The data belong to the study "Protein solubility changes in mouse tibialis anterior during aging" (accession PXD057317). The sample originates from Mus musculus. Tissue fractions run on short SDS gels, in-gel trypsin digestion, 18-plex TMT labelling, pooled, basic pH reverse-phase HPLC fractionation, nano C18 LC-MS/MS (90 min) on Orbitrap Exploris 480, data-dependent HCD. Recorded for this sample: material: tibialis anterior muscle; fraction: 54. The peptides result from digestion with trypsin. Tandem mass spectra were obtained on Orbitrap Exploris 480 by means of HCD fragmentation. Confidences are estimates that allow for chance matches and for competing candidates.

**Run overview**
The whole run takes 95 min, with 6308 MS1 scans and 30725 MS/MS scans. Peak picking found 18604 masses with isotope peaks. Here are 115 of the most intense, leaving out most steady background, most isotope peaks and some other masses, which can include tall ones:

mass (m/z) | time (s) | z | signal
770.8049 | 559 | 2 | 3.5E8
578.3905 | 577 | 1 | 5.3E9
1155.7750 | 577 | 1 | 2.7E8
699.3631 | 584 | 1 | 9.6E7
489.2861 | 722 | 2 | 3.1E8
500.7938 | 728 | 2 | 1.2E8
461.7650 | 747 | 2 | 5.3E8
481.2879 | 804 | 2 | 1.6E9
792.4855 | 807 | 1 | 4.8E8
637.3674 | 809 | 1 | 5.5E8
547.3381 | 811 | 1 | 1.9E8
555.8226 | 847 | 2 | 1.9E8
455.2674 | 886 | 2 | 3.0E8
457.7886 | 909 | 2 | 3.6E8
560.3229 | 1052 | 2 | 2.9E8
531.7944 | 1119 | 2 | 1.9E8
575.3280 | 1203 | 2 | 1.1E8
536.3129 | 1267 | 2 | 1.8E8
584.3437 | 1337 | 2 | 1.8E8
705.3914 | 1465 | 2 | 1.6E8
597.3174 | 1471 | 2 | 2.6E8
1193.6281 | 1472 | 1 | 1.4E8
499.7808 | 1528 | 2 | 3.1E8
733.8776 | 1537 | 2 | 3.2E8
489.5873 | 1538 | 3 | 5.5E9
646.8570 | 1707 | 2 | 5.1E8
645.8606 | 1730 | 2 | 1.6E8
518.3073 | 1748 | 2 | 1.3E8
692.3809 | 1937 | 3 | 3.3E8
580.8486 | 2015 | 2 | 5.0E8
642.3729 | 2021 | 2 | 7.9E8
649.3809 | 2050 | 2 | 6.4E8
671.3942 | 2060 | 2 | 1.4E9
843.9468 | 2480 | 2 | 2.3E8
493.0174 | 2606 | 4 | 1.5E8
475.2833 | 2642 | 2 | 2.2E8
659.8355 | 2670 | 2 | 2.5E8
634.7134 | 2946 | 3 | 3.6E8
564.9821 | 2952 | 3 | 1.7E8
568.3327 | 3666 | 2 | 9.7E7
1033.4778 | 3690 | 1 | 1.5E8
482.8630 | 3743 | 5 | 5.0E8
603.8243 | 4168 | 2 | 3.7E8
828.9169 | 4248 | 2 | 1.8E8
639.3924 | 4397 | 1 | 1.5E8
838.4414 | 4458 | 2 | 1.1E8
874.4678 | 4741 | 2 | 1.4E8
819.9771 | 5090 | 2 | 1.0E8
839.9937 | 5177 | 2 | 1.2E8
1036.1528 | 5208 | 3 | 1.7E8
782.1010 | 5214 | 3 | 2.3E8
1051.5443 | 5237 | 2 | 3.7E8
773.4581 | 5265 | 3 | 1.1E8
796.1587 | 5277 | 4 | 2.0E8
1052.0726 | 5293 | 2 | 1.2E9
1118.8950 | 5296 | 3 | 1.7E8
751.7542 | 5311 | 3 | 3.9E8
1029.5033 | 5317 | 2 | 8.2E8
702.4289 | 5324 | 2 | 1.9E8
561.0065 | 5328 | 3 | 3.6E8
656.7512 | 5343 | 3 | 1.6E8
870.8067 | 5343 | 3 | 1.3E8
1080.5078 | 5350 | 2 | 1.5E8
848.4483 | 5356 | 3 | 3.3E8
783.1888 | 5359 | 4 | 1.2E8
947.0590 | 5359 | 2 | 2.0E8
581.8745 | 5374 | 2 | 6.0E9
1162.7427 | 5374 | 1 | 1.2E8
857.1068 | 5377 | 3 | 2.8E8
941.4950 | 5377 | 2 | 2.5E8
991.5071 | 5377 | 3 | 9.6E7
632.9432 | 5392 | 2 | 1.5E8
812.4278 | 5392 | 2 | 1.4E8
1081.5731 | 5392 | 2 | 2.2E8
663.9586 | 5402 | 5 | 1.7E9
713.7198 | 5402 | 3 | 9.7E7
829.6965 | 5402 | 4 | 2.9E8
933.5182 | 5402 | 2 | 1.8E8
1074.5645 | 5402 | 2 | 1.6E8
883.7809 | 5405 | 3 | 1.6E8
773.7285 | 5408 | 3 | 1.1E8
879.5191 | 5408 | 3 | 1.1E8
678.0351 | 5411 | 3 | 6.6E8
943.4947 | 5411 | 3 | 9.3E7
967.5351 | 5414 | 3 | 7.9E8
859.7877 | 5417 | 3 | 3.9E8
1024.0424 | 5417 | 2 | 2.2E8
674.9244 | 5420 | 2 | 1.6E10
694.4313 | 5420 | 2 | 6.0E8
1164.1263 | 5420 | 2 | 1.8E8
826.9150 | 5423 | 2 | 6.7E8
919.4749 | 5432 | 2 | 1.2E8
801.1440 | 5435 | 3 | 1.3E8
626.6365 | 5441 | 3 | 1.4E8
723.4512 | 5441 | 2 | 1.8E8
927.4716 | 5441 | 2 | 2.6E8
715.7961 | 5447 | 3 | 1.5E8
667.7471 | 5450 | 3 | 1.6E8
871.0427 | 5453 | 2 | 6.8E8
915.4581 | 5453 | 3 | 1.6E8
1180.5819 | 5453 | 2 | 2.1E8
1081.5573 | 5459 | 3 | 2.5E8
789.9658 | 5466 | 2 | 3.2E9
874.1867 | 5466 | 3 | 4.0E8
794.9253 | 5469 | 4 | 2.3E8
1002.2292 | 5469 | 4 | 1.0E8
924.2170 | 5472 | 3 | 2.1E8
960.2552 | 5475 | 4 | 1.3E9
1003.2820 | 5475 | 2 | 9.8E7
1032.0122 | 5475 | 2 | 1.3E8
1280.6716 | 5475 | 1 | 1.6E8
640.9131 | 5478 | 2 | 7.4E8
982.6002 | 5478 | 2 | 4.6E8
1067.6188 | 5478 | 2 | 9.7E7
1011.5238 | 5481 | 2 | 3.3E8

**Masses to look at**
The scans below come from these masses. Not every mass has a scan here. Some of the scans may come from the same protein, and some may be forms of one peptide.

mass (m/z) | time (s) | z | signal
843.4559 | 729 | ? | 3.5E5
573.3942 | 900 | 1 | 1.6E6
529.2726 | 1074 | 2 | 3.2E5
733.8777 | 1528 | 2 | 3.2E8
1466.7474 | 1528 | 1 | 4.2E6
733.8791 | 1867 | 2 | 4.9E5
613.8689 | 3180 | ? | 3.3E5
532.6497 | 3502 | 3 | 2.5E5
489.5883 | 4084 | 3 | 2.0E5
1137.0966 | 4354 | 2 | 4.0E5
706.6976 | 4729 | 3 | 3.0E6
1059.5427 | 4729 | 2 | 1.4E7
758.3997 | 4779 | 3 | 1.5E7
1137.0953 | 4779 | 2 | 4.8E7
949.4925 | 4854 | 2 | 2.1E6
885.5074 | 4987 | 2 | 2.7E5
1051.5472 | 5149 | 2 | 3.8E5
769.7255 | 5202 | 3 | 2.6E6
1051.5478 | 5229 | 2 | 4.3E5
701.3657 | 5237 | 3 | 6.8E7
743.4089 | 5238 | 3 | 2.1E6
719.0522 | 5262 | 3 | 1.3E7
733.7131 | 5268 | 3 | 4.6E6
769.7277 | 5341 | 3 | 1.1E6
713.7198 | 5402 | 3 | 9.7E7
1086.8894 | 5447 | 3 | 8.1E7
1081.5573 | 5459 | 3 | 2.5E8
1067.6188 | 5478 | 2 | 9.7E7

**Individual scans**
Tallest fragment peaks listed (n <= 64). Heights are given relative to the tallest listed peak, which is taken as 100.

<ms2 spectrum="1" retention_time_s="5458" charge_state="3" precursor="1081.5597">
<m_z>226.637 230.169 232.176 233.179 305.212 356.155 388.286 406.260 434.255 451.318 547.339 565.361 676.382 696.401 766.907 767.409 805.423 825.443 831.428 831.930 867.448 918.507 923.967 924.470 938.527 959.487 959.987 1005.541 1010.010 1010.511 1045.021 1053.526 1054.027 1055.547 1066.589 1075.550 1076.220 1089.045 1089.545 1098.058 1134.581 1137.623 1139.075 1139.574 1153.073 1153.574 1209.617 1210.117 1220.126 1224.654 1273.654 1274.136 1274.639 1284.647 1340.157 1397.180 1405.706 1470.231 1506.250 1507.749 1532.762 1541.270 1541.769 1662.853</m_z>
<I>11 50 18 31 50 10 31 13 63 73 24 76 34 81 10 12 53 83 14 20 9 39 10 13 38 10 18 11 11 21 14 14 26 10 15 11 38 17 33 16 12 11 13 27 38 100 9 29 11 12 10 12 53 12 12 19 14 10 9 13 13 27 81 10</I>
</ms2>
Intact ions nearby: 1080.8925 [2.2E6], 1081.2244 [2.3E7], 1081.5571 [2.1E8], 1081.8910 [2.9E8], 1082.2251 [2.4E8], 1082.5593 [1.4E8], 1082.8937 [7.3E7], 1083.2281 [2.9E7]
Sequence: (tmtpro)-ELEEISERLEEAGGATSAQIEMNK(tmtpro)
Reliability: 0.99
Fragment ions: cleaved tag 305.21 | a(1) 406.26 | b(1) 434.26 | y(1) 451.32 | b(2) 547.34 | y(2) 565.36 | b(3) 676.38 | y(3) 696.40 | b(10)(2+) 766.91 | b(10)(2+)+i 767.41 | b(4) 805.42 | y(4) 825.44 | b(11)(2+) 831.43 | b(11)(2+)+i 831.93 | b(5) 918.51 | b(14)(2+) 923.97 | b(14)(2+)+i 924.47 | y(5) 938.53 | b(15)(2+) 959.49 | b(15)(2+)+i 959.99 | b(6) 1005.54 | b(16)(2+) 1010.01 | b(16)(2+)+i 1010.51 | b(17)-NH3(2+) 1045.02 | b(17)(2+) 1053.53 | b(17)(2+)+i 1054.03 | y(6) 1066.59 | parent-H2O(3+) 1075.55 | b(18)(2+) 1089.05 | b(18)(2+)+i 1089.55 | b(7) 1134.58 | y(7) 1137.62 | b(19)(2+) 1153.07 | b(19)(2+)+i 1153.57 | b(20)(2+) 1209.62 | y(8) 1224.65 | b(8)-NH3 1273.65 | b(21)(2+) 1274.14 | y(22)-NH3(2+) 1340.16

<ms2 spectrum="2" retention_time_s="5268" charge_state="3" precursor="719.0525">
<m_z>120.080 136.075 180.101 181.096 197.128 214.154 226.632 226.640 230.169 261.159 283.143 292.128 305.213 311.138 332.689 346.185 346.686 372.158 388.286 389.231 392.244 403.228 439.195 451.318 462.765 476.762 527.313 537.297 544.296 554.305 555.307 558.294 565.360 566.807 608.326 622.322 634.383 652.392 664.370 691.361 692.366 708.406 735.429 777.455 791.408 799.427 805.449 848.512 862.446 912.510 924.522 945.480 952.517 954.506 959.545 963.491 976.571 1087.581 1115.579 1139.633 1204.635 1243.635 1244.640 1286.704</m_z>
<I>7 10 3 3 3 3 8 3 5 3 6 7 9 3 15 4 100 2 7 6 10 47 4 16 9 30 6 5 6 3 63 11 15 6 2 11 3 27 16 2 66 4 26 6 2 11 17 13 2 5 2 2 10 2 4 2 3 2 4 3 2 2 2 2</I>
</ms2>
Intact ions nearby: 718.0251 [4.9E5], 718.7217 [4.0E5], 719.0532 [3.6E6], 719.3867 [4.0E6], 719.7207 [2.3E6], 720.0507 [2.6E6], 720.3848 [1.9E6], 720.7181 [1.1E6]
Sequence: (tmtpro)-SYHIFYQIM(ox)SNK(tmtpro)
Reliability: 0.99
Fragment ions: F immonium 120.08 | Y immonium 136.08 | int IF 261.16 | int FY-CO 283.14 | int YQ 292.13 | cleaved tag 305.21 | int FY 311.14 | b(3)(2+) 346.69 | b(1) 392.24 | b(4)(2+) 403.23 | int FYQ 439.20 | y(1) 451.32 | b(5)(2+) 476.76 | a(2) 527.31 | b(2)-H2O 537.30 | b(2) 555.31 | b(6)(2+) 558.29 | y(2) 565.36 | b(7)(2+) 622.32 | y(3)-H2O 634.38 | y(3) 652.39 | a(3) 664.37 | b(3) 692.37 | y(4)-CH4SO 735.43 | a(4) 777.46 | y(4) 799.43 | b(4) 805.45 | y(5)-CH4SO 848.51 | y(5) 912.51 | a(5) 924.52 | b(5) 952.52 | y(6)-CH4SO 976.57 | a(6) 1087.58 | b(6) 1115.58 | y(7)-CH4SO 1139.63 | b(7) 1243.64 | b(7)+i 1244.64 | y(8)-CH4SO 1286.70

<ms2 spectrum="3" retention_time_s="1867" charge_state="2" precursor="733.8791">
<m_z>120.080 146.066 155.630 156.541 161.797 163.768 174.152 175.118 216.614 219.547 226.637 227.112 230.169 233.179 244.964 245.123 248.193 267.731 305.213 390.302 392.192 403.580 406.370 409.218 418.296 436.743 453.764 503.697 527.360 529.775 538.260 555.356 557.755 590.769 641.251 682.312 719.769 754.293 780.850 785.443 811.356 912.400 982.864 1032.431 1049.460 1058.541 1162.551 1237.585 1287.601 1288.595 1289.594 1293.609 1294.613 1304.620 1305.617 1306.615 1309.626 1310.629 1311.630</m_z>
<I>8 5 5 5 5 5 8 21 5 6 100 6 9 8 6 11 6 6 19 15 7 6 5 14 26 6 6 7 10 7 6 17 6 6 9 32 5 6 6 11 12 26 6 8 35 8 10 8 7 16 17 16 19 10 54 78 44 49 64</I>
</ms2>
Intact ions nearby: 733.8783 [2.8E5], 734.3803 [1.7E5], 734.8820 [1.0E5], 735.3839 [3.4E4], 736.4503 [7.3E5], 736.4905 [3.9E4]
Sequence: (tmtpro)-LHTESGEFSR
Reliability: 0.99
Fragment ions: F immonium 120.08 | y(1) 175.12 | y(2)-NH3 245.12 | cleaved tag 305.21 | a(1) 390.30 | y(3)-NH3 392.19 | y(3) 409.22 | b(1) 418.30 | b(5)(2+) 436.74 | a(2) 527.36 | b(7)(2+) 529.78 | y(4) 538.26 | b(2) 555.36 | y(6) 682.31 | b(4) 785.44 | y(7) 811.36 | y(8) 912.40 | y(9)-NH3 1032.43 | y(9) 1049.46 | b(7) 1058.54

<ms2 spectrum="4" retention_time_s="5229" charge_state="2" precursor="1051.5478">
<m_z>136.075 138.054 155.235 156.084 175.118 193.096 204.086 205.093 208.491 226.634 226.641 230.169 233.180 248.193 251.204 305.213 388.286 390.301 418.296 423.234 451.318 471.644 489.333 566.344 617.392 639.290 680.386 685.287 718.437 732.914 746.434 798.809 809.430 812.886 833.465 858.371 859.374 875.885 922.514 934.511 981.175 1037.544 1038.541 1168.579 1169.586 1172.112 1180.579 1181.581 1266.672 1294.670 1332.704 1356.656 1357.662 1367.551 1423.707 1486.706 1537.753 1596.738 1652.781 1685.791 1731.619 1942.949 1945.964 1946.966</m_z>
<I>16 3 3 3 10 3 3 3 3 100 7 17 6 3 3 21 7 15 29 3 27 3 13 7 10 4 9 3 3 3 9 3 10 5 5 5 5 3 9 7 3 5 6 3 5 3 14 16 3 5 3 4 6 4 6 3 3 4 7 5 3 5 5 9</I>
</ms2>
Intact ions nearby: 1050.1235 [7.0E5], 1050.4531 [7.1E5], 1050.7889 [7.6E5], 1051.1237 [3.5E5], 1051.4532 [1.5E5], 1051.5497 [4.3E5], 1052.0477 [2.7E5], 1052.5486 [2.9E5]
Sequence: (tmtpro)-LAQESTMDIENDK(tmtpro)
Reliability: 0.99
Fragment ions: cleaved tag 305.21 | a(1) 390.30 | b(1) 418.30 | y(1) 451.32 | b(2) 489.33 | y(2) 566.34 | b(3) 617.39 | y(3) 680.39 | a(4) 718.44 | b(4) 746.43 | y(4) 809.43 | b(5) 833.47 | y(5) 922.51 | b(6) 934.51 | y(6) 1037.54 | y(6)+i 1038.54 | y(7) 1168.58 | b(8) 1180.58 | b(8)+i 1181.58 | y(9) 1356.66 | y(9)+i 1357.66 | y(11)-NH3 1596.74

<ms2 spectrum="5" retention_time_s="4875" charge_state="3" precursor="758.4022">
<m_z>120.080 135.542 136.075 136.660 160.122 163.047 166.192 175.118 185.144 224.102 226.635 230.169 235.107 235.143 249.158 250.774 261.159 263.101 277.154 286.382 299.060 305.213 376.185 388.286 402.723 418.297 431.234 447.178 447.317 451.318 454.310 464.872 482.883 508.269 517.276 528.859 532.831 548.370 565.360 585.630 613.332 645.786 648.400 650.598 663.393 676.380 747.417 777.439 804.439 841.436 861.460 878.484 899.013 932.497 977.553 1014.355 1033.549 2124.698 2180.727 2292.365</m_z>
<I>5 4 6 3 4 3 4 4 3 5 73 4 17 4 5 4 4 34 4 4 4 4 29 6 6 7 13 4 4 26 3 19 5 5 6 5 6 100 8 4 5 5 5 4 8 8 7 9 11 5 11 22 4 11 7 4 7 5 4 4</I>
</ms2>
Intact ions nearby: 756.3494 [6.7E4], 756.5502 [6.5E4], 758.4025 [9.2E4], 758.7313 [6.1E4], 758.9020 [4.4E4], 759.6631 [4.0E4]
Sequence: (tmtpro)-LEEAGGATSAQIEM(ox)NK(tmtpro)
Reliability: 0.99
Fragment ions: cleaved tag 305.21 | b(1) 418.30 | y(1) 451.32 | y(2) 565.36 | y(3)-CH4SO 648.40 | b(3) 676.38 | b(4) 747.42 | y(4)-CH4SO 777.44 | b(5) 804.44 | y(4) 841.44 | b(6) 861.46 | b(7) 932.50 | b(8) 1033.55

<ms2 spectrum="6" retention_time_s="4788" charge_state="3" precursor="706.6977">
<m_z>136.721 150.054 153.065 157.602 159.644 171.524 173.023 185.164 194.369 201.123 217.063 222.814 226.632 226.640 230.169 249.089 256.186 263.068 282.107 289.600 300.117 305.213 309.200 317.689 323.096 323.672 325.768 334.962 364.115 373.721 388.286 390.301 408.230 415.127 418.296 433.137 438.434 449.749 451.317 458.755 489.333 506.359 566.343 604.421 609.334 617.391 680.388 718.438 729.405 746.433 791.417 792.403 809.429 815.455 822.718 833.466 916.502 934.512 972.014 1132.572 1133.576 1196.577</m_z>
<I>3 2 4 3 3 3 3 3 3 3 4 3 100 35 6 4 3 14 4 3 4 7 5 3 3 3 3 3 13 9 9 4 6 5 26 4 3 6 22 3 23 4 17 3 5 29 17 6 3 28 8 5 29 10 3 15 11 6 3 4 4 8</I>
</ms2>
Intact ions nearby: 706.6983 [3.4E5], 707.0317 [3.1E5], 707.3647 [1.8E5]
Compared with scan 4, this peptide measures about 15.99 Da heavier. Shared peaks include that scan's b(3), b(4), b(5), b(6), y(1), y(2), y(3) and y(4). Shifted by that mass: that scan's b(8) to 1196.58.
Sequence: (tmtpro)-LAQESTM(ox)DIENDK(tmtpro)
Reliability: 0.99
Fragment ions: int TM(ox) 249.09 | int M(ox)D 263.07 | cleaved tag 305.21 | int TM(ox)D 364.12 | a(1) 390.30 | b(1) 418.30 | y(1) 451.32 | b(2) 489.33 | y(2) 566.34 | b(3) 617.39 | y(3) 680.39 | a(4) 718.44 | b(4)-NH3 729.41 | b(4) 746.43 | y(4)-H2O 791.42 | y(4)-NH3 792.40 | y(4) 809.43 | b(5)-H2O 815.46 | b(5) 833.47 | b(6)-H2O 916.50 | b(6) 934.51 | b(8)-CH4SO 1132.57 | b(8)-CH4SO+i 1133.58 | b(8) 1196.58

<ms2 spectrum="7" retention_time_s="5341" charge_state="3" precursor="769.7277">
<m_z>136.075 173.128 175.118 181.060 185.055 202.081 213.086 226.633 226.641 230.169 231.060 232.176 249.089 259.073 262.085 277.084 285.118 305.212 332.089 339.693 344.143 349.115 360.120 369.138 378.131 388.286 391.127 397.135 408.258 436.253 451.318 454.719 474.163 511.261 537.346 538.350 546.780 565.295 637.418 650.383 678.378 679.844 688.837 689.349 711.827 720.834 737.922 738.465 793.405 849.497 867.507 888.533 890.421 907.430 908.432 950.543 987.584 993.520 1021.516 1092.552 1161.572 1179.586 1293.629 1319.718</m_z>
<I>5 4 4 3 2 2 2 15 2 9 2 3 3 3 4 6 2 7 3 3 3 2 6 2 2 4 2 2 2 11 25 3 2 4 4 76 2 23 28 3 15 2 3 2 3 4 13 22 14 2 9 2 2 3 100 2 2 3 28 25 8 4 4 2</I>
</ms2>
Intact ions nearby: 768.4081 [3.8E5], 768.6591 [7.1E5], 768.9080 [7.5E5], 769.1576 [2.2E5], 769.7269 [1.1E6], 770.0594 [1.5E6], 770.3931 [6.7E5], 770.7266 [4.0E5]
Sequence: (tmtpro)-MEIDDLASNM(ox)ETVSK(tmtpro)
Reliability: 0.99
Fragment ions: int SN 202.08 | int DD 231.06 | int M(ox)E-CO 249.09 | int M(ox)E-H2O 259.07 | int NM(ox) 262.09 | int M(ox)E 277.08 | cleaved tag 305.21 | int IDD 344.14 | int SNM(ox) 349.12 | int M(ox)ET-H2O 360.12 | int M(ox)ET 378.13 | int NM(ox)E 391.13 | a(1) 408.26 | b(1) 436.25 | y(1) 451.32 | y(2) 538.35 | b(2) 565.30 | y(3) 637.42 | a(3) 650.38 | b(3) 678.38 | y(4) 738.47 | b(4) 793.41 | y(5)-H2O 849.50 | y(5) 867.51 | b(5)-H2O 890.42 | b(5) 908.43 | y(6)-CH4SO 950.54 | a(6) 993.52 | b(6) 1021.52 | b(7) 1092.55 | b(8)-H2O 1161.57 | b(8) 1179.59 | b(9) 1293.63

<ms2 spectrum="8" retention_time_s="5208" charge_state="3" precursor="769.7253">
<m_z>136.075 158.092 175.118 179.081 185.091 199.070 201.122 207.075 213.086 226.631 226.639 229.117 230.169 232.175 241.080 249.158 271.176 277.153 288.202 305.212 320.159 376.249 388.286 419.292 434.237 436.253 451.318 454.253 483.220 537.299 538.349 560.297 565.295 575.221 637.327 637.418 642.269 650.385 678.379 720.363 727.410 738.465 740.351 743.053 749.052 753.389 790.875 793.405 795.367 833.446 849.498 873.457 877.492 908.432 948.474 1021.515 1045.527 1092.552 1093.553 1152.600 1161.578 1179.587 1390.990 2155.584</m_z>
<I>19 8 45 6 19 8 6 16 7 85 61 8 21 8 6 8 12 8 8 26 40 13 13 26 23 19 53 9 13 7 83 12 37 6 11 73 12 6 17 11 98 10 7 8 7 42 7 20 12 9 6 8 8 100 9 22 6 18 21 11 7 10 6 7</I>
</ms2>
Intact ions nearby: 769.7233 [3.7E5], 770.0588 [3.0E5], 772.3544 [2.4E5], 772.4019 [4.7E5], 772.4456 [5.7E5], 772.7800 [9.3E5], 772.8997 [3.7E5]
The same precursor as scan 7, but 2 min earlier. The peaks in common include that scan's b(5), b(6), b(7), b(8), y(1), y(2), y(3) and y(4).
Sequence: (tmtpro)-MEIDDLASNM(ox)ETVSK(tmtpro)
Reliability: 0.99
Fragment ions: cleaved tag 305.21 | b(1) 436.25 | y(1) 451.32 | a(2) 537.30 | y(2) 538.35 | b(2) 565.30 | y(3) 637.42 | a(3) 650.39 | b(3) 678.38 | y(4) 738.47 | b(4) 793.41 | y(5)-H2O 849.50 | b(5) 908.43 | b(6) 1021.52 | b(7) 1092.55 | b(7)+i 1093.55 | b(8)-H2O 1161.58 | b(8) 1179.59

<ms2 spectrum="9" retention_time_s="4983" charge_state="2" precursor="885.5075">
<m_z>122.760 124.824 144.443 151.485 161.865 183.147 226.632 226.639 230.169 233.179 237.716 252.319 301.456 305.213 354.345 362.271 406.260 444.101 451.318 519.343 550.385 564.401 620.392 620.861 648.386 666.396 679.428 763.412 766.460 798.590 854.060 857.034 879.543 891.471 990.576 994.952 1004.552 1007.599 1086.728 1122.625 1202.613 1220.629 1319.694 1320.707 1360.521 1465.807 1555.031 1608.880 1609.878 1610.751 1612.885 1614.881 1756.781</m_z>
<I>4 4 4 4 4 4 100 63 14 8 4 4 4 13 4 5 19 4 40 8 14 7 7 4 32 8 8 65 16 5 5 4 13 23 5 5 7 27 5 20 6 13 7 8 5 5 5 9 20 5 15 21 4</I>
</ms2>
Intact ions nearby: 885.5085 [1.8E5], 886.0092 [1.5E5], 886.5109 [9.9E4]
Sequence: (tmtpro)-TLEDQLSEVK(tmtpro)
Reliability: 0.99
Fragment ions: cleaved tag 305.21 | b(1) 406.26 | y(1) 451.32 | b(2) 519.34 | y(2) 550.39 | a(3) 620.39 | b(3) 648.39 | y(3) 679.43 | b(4) 763.41 | y(4) 766.46 | y(5) 879.54 | b(5) 891.47 | y(6)-NH3 990.58 | b(6) 1004.55 | y(6) 1007.60 | y(7) 1122.63 | b(8)-H2O 1202.61 | b(8) 1220.63 | b(9) 1319.69 | b(9)+i 1320.71

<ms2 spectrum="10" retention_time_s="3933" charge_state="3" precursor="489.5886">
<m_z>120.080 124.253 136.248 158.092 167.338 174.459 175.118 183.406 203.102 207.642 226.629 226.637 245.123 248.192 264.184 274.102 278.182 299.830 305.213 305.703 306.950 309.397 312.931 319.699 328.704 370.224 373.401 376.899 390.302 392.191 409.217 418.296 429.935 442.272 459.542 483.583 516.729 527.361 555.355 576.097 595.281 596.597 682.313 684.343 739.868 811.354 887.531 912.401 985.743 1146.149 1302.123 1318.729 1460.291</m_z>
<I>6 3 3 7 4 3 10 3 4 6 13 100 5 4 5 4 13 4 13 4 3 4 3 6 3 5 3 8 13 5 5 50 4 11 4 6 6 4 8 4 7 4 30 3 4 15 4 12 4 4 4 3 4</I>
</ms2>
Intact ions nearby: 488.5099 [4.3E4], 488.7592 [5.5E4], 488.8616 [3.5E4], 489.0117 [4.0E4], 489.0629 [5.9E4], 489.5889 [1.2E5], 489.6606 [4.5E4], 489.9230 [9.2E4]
Same neutral mass as scan 3, in a different charge state, but 34 min later. The peaks in common include that scan's b(1), b(2), y(1), y(3), y(6), y(7) and y(8).
Sequence: (tmtpro)-LHTESGEFSR
Reliability: 0.99
Fragment ions: F immonium 120.08 | y(1)-NH3 158.09 | y(1) 175.12 | y(2)-NH3 245.12 | int ESG 274.10 | b(2)(2+) 278.18 | cleaved tag 305.21 | b(3)-H2O(2+) 319.70 | b(3)(2+) 328.70 | a(1) 390.30 | y(3)-NH3 392.19 | y(3) 409.22 | b(1) 418.30 | parent-H2O(3+) 483.58 | a(2) 527.36 | b(2) 555.36 | y(5) 595.28 | y(6) 682.31 | y(7) 811.35 | y(8) 912.40

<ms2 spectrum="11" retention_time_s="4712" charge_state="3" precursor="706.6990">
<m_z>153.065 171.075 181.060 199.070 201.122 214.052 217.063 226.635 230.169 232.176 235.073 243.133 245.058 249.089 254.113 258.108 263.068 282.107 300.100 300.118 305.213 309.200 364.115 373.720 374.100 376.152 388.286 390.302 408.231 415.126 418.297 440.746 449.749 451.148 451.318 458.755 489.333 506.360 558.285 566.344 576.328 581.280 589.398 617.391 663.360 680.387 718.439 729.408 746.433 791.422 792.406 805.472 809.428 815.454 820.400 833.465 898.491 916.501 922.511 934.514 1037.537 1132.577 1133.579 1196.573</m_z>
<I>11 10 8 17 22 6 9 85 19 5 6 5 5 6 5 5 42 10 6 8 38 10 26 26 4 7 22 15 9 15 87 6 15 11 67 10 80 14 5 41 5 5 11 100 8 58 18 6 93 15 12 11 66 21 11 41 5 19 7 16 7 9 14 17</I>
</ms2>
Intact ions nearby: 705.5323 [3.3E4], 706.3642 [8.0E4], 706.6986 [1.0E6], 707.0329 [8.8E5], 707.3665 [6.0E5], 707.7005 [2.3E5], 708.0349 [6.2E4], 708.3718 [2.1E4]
The same precursor as scan 6. Recurring here: that scan's b(4), b(5), b(6), b(8), y(1), y(2), y(3) and y(4).
Sequence: (tmtpro)-LAQESTM(ox)DIENDK(tmtpro)
Reliability: 0.99
Fragment ions: int M(ox)D-CO 235.07 | int IE 243.13 | int TM(ox) 249.09 | int QE 258.11 | int M(ox)D 263.07 | cleaved tag 305.21 | int TM(ox)D 364.12 | int M(ox)DI 376.15 | a(1) 390.30 | b(1) 418.30 | int STM(ox)D 451.15 | y(1) 451.32 | b(2) 489.33 | y(2) 566.34 | a(3) 589.40 | b(3) 617.39 | y(3)-NH3 663.36 | y(3) 680.39 | a(4) 718.44 | b(4)-NH3 729.41 | b(4) 746.43 | y(4)-H2O 791.42 | y(4)-NH3 792.41 | a(5) 805.47 | y(4) 809.43 | b(5)-H2O 815.45 | b(5) 833.47 | b(6)-H2O 916.50 | y(5) 922.51 | b(6) 934.51 | y(6) 1037.54 | b(8)-CH4SO 1132.58 | b(8) 1196.57

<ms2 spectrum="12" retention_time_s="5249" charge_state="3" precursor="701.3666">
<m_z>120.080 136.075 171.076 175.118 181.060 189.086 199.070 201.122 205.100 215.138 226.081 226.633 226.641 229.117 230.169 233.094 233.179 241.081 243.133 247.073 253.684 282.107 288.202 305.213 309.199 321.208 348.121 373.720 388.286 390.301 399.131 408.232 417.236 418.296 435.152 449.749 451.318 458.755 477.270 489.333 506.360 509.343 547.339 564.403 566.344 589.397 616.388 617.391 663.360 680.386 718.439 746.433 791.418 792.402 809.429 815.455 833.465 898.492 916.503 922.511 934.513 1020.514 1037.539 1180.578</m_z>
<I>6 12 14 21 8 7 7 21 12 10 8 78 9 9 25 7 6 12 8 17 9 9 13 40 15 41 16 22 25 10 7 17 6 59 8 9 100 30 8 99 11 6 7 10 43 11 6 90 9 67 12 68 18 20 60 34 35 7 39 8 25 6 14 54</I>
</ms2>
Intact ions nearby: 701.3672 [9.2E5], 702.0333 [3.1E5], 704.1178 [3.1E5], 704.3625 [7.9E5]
The same neutral mass as scan 4, at another charge and at about the same time. The peaks in common include scan 4's b(6), b(8), y(1), y(2), y(3), y(4), y(5) and y(6).
Sequence: (tmtpro)-LAQESTMDIENDK(tmtpro)
Reliability: 0.99
Fragment ions: int ST-H2O 171.08 | int ST 189.09 | int DI-CO 201.12 | int TM-CO 205.10 | int IE-CO 215.14 | int DI 229.12 | int TM 233.09 | int IE 243.13 | int MD 247.07 | cleaved tag 305.21 | int TMD 348.12 | a(1) 390.30 | b(1) 418.30 | int STMD 435.15 | y(1) 451.32 | b(2) 489.33 | y(2) 566.34 | a(3) 589.40 | b(3) 617.39 | y(3)-NH3 663.36 | y(3) 680.39 | a(4) 718.44 | b(4) 746.43 | y(4)-H2O 791.42 | y(4)-NH3 792.40 | y(4) 809.43 | b(5)-H2O 815.46 | b(5) 833.47 | b(6)-H2O 916.50 | y(5) 922.51 | b(6) 934.51 | y(6)-NH3 1020.51 | y(6) 1037.54 | b(8) 1180.58

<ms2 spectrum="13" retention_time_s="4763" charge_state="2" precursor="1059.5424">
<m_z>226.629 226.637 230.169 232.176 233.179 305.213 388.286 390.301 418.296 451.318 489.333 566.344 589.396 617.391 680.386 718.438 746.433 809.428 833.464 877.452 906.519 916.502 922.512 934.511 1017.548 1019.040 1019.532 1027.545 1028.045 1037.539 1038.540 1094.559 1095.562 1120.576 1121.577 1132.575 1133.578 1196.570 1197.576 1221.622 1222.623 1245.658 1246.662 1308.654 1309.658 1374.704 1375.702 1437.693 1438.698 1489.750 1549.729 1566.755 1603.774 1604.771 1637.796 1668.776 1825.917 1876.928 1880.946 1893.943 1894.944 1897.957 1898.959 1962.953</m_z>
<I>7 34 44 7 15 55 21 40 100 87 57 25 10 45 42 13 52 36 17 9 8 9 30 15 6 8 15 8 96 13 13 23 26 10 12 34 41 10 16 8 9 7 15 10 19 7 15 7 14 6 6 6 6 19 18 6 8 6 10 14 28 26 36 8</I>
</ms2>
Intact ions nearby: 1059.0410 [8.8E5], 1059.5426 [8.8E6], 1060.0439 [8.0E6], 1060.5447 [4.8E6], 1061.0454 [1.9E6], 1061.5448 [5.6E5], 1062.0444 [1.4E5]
The same neutral mass as scan 6, in a different charge state and at about the same time. Recurring here: scan 6's b(4), b(5), b(6), b(8), y(1), y(2), y(3) and y(4).
Sequence: (tmtpro)-LAQESTM(ox)DIENDK(tmtpro)
Reliability: 0.99
Fragment ions: cleaved tag 305.21 | a(1) 390.30 | b(1) 418.30 | y(1) 451.32 | b(2) 489.33 | y(2) 566.34 | a(3) 589.40 | b(3) 617.39 | y(3) 680.39 | a(4) 718.44 | b(4) 746.43 | y(4) 809.43 | b(5) 833.46 | a(6) 906.52 | b(6)-H2O 916.50 | y(5) 922.51 | b(6) 934.51 | b(7)-CH4SO 1017.55 | y(6)-H2O 1019.53 | parent-CH4SO(2+) 1027.55 | y(6) 1037.54 | y(6)+i 1038.54 | y(7)-CH4SO 1120.58 | y(7)-CH4SO+i 1121.58 | b(8)-CH4SO 1132.58 | b(8)-CH4SO+i 1133.58 | b(8) 1196.57 | y(8)-CH4SO 1221.62 | y(8)-CH4SO+i 1222.62 | b(9)-CH4SO 1245.66 | y(9)-CH4SO 1308.65 | b(9) 1309.66 | b(10)-CH4SO 1374.70 | y(10)-CH4SO 1437.69 | b(10) 1438.70 | b(12)-CH4SO 1603.77

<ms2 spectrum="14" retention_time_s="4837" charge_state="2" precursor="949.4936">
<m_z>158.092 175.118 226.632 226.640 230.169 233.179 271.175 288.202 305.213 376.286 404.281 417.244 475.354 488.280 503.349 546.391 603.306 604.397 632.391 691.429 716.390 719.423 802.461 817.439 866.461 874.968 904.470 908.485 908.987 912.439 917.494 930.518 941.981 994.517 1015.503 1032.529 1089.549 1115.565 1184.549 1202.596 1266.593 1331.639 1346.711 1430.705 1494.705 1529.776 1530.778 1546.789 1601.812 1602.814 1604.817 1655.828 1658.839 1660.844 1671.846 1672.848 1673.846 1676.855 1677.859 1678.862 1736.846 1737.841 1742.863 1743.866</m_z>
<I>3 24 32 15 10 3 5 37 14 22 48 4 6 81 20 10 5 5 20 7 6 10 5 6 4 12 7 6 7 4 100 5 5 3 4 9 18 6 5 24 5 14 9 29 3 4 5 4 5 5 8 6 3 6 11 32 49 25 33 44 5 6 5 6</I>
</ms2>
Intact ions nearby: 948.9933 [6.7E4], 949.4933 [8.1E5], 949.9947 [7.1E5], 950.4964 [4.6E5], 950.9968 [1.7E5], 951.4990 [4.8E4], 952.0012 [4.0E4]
Sequence: (tmtpro)-VVESM(ox)QSTLDAEIR
Reliability: 0.99
Fragment ions: y(1)-NH3 158.09 | y(1) 175.12 | y(2)-NH3 271.18 | y(2) 288.20 | cleaved tag 305.21 | a(1) 376.29 | b(1) 404.28 | y(3) 417.24 | a(2) 475.35 | y(4) 488.28 | b(2) 503.35 | y(5) 603.31 | a(3) 604.40 | b(3) 632.39 | a(4) 691.43 | y(6) 716.39 | b(4) 719.42 | b(5)-CH4SO 802.46 | y(7) 817.44 | b(5) 866.46 | y(8) 904.47 | parent-CH4SO(2+) 917.49 | b(6)-CH4SO 930.52 | b(6) 994.52 | y(9)-NH3 1015.50 | y(9) 1032.53 | y(10)-CH4SO 1115.57 | y(11)-CH4SO 1202.60 | y(11) 1266.59 | y(12)-CH4SO 1331.64 | b(10)-CH4SO 1346.71 | y(13)-CH4SO 1430.71 | y(13) 1494.71 | b(12)-CH4SO 1546.79

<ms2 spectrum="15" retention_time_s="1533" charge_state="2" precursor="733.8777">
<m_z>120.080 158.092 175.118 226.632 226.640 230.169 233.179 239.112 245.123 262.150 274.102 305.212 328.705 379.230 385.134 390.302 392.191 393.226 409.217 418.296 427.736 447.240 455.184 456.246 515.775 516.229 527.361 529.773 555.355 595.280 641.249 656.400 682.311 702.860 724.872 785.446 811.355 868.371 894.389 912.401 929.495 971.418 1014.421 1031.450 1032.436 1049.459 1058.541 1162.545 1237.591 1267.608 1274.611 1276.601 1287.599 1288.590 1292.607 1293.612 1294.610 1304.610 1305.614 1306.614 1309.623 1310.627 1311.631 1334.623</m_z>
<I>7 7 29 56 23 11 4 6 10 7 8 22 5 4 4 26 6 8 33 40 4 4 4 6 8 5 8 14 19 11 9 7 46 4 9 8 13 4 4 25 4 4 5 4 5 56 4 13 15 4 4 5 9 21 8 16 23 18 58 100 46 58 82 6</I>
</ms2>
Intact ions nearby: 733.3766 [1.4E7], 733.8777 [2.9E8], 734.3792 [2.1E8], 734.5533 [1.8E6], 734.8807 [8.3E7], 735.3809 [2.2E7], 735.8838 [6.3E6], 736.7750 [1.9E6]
The same precursor as scan 3, but 6 min earlier. Recurring here: that scan's b(7), b(7)(2+), y(1), y(3), y(6), y(7), y(8) and y(9).
Sequence: (tmtpro)-LHTESGEFSR
Reliability: 0.99
Fragment ions: F immonium 120.08 | y(1)-NH3 158.09 | y(1) 175.12 | y(2)-NH3 245.12 | y(2) 262.15 | int ESG 274.10 | cleaved tag 305.21 | a(1) 390.30 | y(3)-NH3 392.19 | y(3) 409.22 | b(1) 418.30 | b(5)-H2O(2+) 427.74 | int HTES 455.18 | b(6)-H2O(2+) 456.25 | y(9)-H2O(2+) 516.23 | a(2) 527.36 | b(7)(2+) 529.77 | b(2) 555.36 | y(5) 595.28 | b(3) 656.40 | y(6) 682.31 | parent-H2O(2+) 724.87 | b(4) 785.45 | y(7) 811.36 | y(8)-H2O 894.39 | y(8) 912.40 | b(6) 929.50 | y(9)-H2O 1031.45 | y(9)-NH3 1032.44 | y(9) 1049.46 | b(7) 1058.54

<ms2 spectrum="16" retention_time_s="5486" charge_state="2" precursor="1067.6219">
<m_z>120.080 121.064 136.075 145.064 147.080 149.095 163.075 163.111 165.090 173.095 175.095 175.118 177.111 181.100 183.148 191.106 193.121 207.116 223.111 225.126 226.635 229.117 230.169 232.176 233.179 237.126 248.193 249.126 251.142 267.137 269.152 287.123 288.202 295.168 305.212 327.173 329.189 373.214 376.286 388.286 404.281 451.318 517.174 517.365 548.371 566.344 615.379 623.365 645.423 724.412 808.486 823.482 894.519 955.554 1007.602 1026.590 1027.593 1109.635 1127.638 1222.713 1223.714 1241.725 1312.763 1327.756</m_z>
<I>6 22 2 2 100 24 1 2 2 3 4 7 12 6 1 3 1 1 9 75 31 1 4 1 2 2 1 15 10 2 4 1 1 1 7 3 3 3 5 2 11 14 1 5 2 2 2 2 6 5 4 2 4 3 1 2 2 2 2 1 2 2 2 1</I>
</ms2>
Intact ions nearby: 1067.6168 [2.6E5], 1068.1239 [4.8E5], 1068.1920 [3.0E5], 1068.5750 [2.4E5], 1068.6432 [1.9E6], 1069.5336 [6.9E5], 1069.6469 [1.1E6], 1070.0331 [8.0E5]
Sequence: (tmtpro)-VIQYFATIAVTGDK(tmtpro)
Reliability: 0.99
Fragment ions: F immonium 120.08 | Y immonium 136.08 | cleaved tag 305.21 | a(1) 376.29 | b(1) 404.28 | y(1) 451.32 | b(2) 517.37 | y(2) 566.34 | y(3) 623.37 | b(3) 645.42 | y(4) 724.41 | b(4) 808.49 | y(5) 823.48 | y(6) 894.52 | b(5) 955.55 | y(7) 1007.60 | b(6) 1026.59 | b(7)-H2O 1109.64 | b(7) 1127.64 | b(8)-H2O 1222.71 | b(8)-H2O+i 1223.71

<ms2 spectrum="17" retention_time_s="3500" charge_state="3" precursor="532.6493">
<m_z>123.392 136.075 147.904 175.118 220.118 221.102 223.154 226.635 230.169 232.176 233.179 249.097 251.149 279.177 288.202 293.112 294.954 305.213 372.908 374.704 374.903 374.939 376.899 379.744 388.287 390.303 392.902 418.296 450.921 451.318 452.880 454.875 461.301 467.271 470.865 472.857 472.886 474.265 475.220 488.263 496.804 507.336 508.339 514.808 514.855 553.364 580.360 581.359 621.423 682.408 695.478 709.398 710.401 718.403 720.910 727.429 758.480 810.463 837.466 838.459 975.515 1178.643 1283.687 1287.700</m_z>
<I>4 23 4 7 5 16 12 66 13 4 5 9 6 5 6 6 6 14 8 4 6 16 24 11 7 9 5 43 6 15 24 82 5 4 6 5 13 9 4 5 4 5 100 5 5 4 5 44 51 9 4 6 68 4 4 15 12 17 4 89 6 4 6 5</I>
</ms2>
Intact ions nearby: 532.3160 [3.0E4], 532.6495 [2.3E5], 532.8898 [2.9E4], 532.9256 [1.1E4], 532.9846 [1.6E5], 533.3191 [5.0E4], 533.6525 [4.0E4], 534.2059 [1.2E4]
Sequence: (tmtpro)-LYEQHLGK(tmtpro)
Reliability: 0.99
Fragment ions: Y immonium 136.08 | int HL-CO 223.15 | int HL 251.15 | int YE 293.11 | cleaved tag 305.21 | y(4)(2+) 379.74 | a(1) 390.30 | b(1) 418.30 | y(1) 451.32 | b(5)(2+) 488.26 | y(2) 508.34 | a(2) 553.36 | b(2) 581.36 | y(3) 621.42 | a(3) 682.41 | b(3) 710.40 | y(4) 758.48 | a(4) 810.46 | b(4) 838.46 | b(5) 975.52 | y(7) 1178.64

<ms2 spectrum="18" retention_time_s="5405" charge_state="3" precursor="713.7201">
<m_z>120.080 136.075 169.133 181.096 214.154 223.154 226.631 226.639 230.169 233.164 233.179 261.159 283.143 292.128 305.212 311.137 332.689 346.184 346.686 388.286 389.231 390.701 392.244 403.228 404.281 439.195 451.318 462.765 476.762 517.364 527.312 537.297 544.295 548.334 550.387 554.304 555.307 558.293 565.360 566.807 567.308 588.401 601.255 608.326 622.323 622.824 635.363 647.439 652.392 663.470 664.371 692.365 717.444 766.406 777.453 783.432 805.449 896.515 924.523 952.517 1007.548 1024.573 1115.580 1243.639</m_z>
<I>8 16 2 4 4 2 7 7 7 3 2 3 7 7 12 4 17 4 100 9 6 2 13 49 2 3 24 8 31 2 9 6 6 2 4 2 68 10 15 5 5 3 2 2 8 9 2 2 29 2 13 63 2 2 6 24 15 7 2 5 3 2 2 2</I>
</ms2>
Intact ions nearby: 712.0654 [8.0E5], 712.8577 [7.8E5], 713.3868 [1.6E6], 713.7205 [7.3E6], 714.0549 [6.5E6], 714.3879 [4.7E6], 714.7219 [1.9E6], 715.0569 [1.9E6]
Compared with scan 2, the neutral mass is about 16.00 Da lighter. The peaks in common include that scan's b(5)(2+), b(6), b(6)(2+), b(7), b(7)(2+), y(1), y(2) and y(3). Shifted by that mass: scan 2's y(4) to 783.43, y(5) to 896.52.
Sequence: (tmtpro)-SYHIFYQIMSNK(tmtpro)
Reliability: 0.99
Fragment ions: F immonium 120.08 | Y immonium 136.08 | int IF-CO 233.16 | int IF 261.16 | int FY-CO 283.14 | int YQ 292.13 | cleaved tag 305.21 | int FY 311.14 | b(3)(2+) 346.69 | b(1) 392.24 | b(4)(2+) 403.23 | int FYQ 439.20 | y(1) 451.32 | b(5)(2+) 476.76 | a(2) 527.31 | b(2)-H2O 537.30 | y(2)-NH3 548.33 | b(2) 555.31 | b(6)(2+) 558.29 | y(2) 565.36 | b(7)(2+) 622.32 | b(7)(2+)+i 622.82 | y(3)-NH3 635.36 | y(3) 652.39 | a(3) 664.37 | b(3) 692.37 | y(4)-NH3 766.41 | a(4) 777.45 | y(4) 783.43 | b(4) 805.45 | y(5) 896.52 | a(5) 924.52 | b(5) 952.52 | y(6)-NH3 1007.55 | y(6) 1024.57 | b(6) 1115.58 | b(7) 1243.64

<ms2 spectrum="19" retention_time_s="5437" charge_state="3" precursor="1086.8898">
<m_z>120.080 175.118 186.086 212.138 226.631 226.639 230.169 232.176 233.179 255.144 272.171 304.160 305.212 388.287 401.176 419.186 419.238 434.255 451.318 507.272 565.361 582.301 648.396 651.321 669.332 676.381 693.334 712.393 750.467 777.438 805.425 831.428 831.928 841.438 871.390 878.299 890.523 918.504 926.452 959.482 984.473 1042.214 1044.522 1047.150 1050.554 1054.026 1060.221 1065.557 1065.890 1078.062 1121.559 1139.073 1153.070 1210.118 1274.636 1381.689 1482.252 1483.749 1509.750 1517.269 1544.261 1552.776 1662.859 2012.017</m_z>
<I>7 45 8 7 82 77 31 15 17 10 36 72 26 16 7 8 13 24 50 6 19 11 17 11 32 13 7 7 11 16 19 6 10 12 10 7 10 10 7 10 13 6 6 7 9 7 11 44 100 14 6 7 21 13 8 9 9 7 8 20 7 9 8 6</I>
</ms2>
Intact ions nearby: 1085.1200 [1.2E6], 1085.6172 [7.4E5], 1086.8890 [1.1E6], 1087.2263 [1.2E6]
Compared with scan 1, this peptide measures about 15.99 Da heavier. Shared peaks include that scan's b(3), b(4), b(5), b(11)(2+), b(15)(2+), b(19)(2+), y(1) and y(2). Shifted by that mass: that scan's y(3) to 712.39, y(4) to 841.44.
Sequence: (tmtpro)-ELEEISERLEEAGGATSAQIEM(ox)NK(tmtpro)
Reliability: 0.90
Fragment ions: int AGG 186.09 | cleaved tag 305.21 | b(1) 434.26 | y(1) 451.32 | y(2) 565.36 | y(3)-CH4SO 648.40 | b(3) 676.38 | y(3) 712.39 | a(4) 777.44 | b(4) 805.43 | b(11)(2+) 831.43 | b(11)(2+)+i 831.93 | y(4) 841.44 | a(5) 890.52 | b(5) 918.50 | b(15)(2+) 959.48 | b(17)-H2O(2+) 1044.52 | y(6)-NH3 1065.56 | b(19)(2+) 1153.07 | y(12)-NH3 1509.75 | y(14)-CH4SO 1662.86

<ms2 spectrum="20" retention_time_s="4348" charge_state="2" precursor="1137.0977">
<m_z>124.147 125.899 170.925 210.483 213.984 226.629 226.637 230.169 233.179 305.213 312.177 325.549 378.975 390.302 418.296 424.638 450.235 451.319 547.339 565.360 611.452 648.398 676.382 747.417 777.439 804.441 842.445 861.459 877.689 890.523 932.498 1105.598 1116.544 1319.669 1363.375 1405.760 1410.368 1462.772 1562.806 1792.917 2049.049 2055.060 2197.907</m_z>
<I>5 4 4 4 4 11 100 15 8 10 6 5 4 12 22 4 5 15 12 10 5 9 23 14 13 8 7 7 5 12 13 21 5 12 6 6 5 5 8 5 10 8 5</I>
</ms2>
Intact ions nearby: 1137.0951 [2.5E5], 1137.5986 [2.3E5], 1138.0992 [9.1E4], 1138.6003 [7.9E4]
Same neutral mass as scan 5, at another charge, but 9 min earlier. Shared peaks include that scan's b(1), b(3), b(4), b(5), b(6), b(7), y(1) and y(2).
Sequence: (tmtpro)-LEEAGGATSAQIEM(ox)NK(tmtpro)
Reliability: 0.99
Fragment ions: cleaved tag 305.21 | a(1) 390.30 | b(1) 418.30 | y(1) 451.32 | b(2) 547.34 | y(2) 565.36 | y(3)-CH4SO 648.40 | b(3) 676.38 | b(4) 747.42 | y(4)-CH4SO 777.44 | b(5) 804.44 | b(6) 861.46 | y(5)-CH4SO 890.52 | b(7) 932.50 | b(11) 1319.67 | y(11)-CH4SO 1405.76 | y(12)-CH4SO 1462.77

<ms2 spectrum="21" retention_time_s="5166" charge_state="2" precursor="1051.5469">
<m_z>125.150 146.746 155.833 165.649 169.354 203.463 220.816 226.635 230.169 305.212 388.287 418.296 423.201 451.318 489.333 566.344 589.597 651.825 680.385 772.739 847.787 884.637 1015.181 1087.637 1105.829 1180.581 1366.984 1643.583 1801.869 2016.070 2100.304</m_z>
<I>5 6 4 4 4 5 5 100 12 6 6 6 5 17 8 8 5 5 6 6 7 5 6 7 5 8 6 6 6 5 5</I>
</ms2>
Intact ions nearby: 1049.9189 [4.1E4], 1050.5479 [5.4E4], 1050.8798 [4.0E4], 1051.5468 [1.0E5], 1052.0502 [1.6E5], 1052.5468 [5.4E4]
Same neutral mass as scan 12, in a different charge state. Recurring here: scan 12's b(1), b(2), b(8), y(1), y(2) and y(3).
Sequence: (tmtpro)-LAQESTMDIENDK(tmtpro)
Reliability: 0.99
Fragment ions: cleaved tag 305.21 | b(1) 418.30 | y(1) 451.32 | b(2) 489.33 | y(2) 566.34 | y(3) 680.39 | b(8) 1180.58

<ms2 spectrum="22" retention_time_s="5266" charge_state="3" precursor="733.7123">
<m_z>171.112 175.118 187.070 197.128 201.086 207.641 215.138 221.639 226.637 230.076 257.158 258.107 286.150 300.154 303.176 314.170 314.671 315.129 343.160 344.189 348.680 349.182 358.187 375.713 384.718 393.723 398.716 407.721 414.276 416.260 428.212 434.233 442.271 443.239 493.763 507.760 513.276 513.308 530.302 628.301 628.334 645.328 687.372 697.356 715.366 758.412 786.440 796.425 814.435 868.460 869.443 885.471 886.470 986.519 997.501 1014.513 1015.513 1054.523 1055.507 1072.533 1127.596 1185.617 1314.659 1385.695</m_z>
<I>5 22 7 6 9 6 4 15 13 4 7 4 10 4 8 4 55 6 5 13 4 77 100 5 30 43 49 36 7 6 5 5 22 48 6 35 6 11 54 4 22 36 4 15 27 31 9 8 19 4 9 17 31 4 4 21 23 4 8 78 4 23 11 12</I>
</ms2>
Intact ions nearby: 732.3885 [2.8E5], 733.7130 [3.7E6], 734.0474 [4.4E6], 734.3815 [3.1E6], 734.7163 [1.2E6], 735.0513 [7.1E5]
Sequence: (tmtpro)-HADSVAELGEQIDNLQR
Reliability: 0.99
Fragment ions: int VA 171.11 | y(1) 175.12 | int AD 187.07 | int AE 201.09 | b(1)(2+) 221.64 | int DN 230.08 | b(2)(2+) 257.16 | int EQ 258.11 | y(2)-NH3 286.15 | int VAE 300.15 | y(2) 303.18 | int AEL 314.17 | b(3)(2+) 314.67 | int GEQ 315.13 | int IDN 343.16 | b(4)-H2O(2+) 349.18 | b(4)(2+) 358.19 | b(5)-H2O(2+) 398.72 | b(5)(2+) 407.72 | a(1) 414.28 | y(3) 416.26 | int LGEQ 428.21 | b(6)-H2O(2+) 434.23 | b(1) 442.27 | b(6)(2+) 443.24 | b(7)(2+) 507.76 | y(4)-NH3 513.28 | b(2) 513.31 | y(4) 530.30 | y(5)-NH3 628.30 | b(3) 628.33 | y(5) 645.33 | a(4) 687.37 | b(4)-H2O 697.36 | b(4) 715.37 | y(6) 758.41 | a(5) 786.44 | b(5)-H2O 796.43 | b(5) 814.44 | y(7)-H2O 868.46 | y(7)-NH3 869.44 | b(6) 885.47 | y(7) 886.47 | a(7) 986.52 | y(8)-H2O 997.50 | b(7) 1014.51 | y(8) 1015.51 | y(9)-H2O 1054.52 | y(9)-NH3 1055.51 | y(9) 1072.53 | b(8) 1127.60 | y(10) 1185.62 | y(11) 1314.66 | y(12) 1385.70

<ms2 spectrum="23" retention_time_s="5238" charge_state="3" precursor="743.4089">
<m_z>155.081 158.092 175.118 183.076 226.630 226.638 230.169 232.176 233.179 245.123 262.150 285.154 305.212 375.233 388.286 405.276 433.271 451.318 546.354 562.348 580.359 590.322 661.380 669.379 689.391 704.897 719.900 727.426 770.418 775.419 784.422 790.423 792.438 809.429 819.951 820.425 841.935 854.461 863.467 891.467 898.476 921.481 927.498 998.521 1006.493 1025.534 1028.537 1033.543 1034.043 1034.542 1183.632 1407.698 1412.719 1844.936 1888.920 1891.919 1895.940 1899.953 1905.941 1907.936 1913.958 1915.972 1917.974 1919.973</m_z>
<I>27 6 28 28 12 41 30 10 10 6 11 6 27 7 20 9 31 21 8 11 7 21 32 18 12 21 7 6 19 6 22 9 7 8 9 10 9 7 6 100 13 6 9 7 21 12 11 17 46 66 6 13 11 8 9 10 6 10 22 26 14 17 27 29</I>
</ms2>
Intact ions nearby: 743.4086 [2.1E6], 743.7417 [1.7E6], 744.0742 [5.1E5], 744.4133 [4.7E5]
Sequence: (tmtpro)-QLDEK(tmtpro)DAMVSQLSR
Reliability: 0.99
Fragment ions: y(1)-NH3 158.09 | y(1) 175.12 | y(2)-NH3 245.12 | y(2) 262.15 | cleaved tag 305.21 | y(3) 375.23 | a(1) 405.28 | b(1) 433.27 | b(2) 546.35 | int EK(tmtpro) 562.35 | y(5) 590.32 | b(3) 661.38 | b(6)(2+) 669.38 | y(6) 689.39 | b(7)(2+) 704.90 | y(10)(2+) 719.90 | b(8)(2+) 770.42 | y(11)-H2O(2+) 775.42 | y(11)(2+) 784.42 | b(4) 790.42 | b(9)(2+) 819.95 | y(7) 820.43 | y(12)(2+) 841.94 | b(10)-H2O(2+) 854.46 | b(10)(2+) 863.47 | y(8) 891.47 | y(13)(2+) 898.48 | b(11)(2+) 927.50 | y(9) 1006.49

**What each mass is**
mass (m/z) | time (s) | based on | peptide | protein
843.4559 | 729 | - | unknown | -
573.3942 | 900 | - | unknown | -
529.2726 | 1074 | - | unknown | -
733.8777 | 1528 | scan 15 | (tmtpro)-LHTESGEFSR | Myh4
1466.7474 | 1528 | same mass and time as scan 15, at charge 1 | (tmtpro)-LHTESGEFSR | Myh4
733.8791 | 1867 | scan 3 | (tmtpro)-LHTESGEFSR | Myh4
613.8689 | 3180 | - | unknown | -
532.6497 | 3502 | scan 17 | (tmtpro)-LYEQHLGK(tmtpro) | Myh4 (or a close relative)
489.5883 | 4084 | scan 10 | (tmtpro)-LHTESGEFSR | Myh4
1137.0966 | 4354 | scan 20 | (tmtpro)-LEEAGGATSAQIEM(ox)NK(tmtpro) | Myh4 (or a close relative)
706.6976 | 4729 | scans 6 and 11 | (tmtpro)-LAQESTM(ox)DIENDK(tmtpro) | Myh4 (or a close relative)
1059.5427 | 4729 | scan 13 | (tmtpro)-LAQESTM(ox)DIENDK(tmtpro) | Myh4 (or a close relative)
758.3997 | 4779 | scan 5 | (tmtpro)-LEEAGGATSAQIEM(ox)NK(tmtpro) | Myh4 (or a close relative)
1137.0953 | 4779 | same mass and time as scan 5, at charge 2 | (tmtpro)-LEEAGGATSAQIEM(ox)NK(tmtpro) | Myh4 (or a close relative)
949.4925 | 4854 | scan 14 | (tmtpro)-VVESM(ox)QSTLDAEIR | Myh4 (or a close relative)
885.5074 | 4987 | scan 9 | (tmtpro)-TLEDQLSEVK(tmtpro) | Myh4
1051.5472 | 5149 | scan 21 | (tmtpro)-LAQESTMDIENDK(tmtpro) | Myh4 (or a close relative)
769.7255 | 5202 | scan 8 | (tmtpro)-MEIDDLASNM(ox)ETVSK(tmtpro) | Myh4
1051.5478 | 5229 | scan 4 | (tmtpro)-LAQESTMDIENDK(tmtpro) | Myh4 (or a close relative)
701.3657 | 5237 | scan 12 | (tmtpro)-LAQESTMDIENDK(tmtpro) | Myh4 (or a close relative)
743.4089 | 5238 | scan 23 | (tmtpro)-QLDEK(tmtpro)DAMVSQLSR | Myh4
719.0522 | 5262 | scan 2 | (tmtpro)-SYHIFYQIM(ox)SNK(tmtpro) | Myh4 (or a close relative)
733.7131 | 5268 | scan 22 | (tmtpro)-HADSVAELGEQIDNLQR | Myh4 (or a close relative)
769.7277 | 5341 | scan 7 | (tmtpro)-MEIDDLASNM(ox)ETVSK(tmtpro) | Myh4
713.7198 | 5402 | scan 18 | (tmtpro)-SYHIFYQIMSNK(tmtpro) | Myh4 (or a close relative)
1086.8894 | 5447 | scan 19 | (tmtpro)-ELEEISERLEEAGGATSAQIEM(ox)NK(tmtpro) | Myh4 (or a close relative)
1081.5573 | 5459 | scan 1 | (tmtpro)-ELEEISERLEEAGGATSAQIEMNK(tmtpro) | Myh4 (or a close relative)
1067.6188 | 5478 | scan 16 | (tmtpro)-VIQYFATIAVTGDK(tmtpro) | Myh4 (or a close relative)

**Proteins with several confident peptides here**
- Scans 1, 2, 3, 4, 5, 6, 7, 8, 9, 10, 11, 12, 13, 14, 15, 16, 17, 18, 19, 20, 21, 22 and 23: 12 peptides of Myosin-4 (Myh4, Q5SX39). These scans cover residues 192-205, 285-296, 555-562, 1065-1077, 1146-1169, 1200-1216, 1230-1244, 1255-1264, 1284-1307 and 1597-1610 of its 1939 residues. 8 of the peptides could also come from a close relative.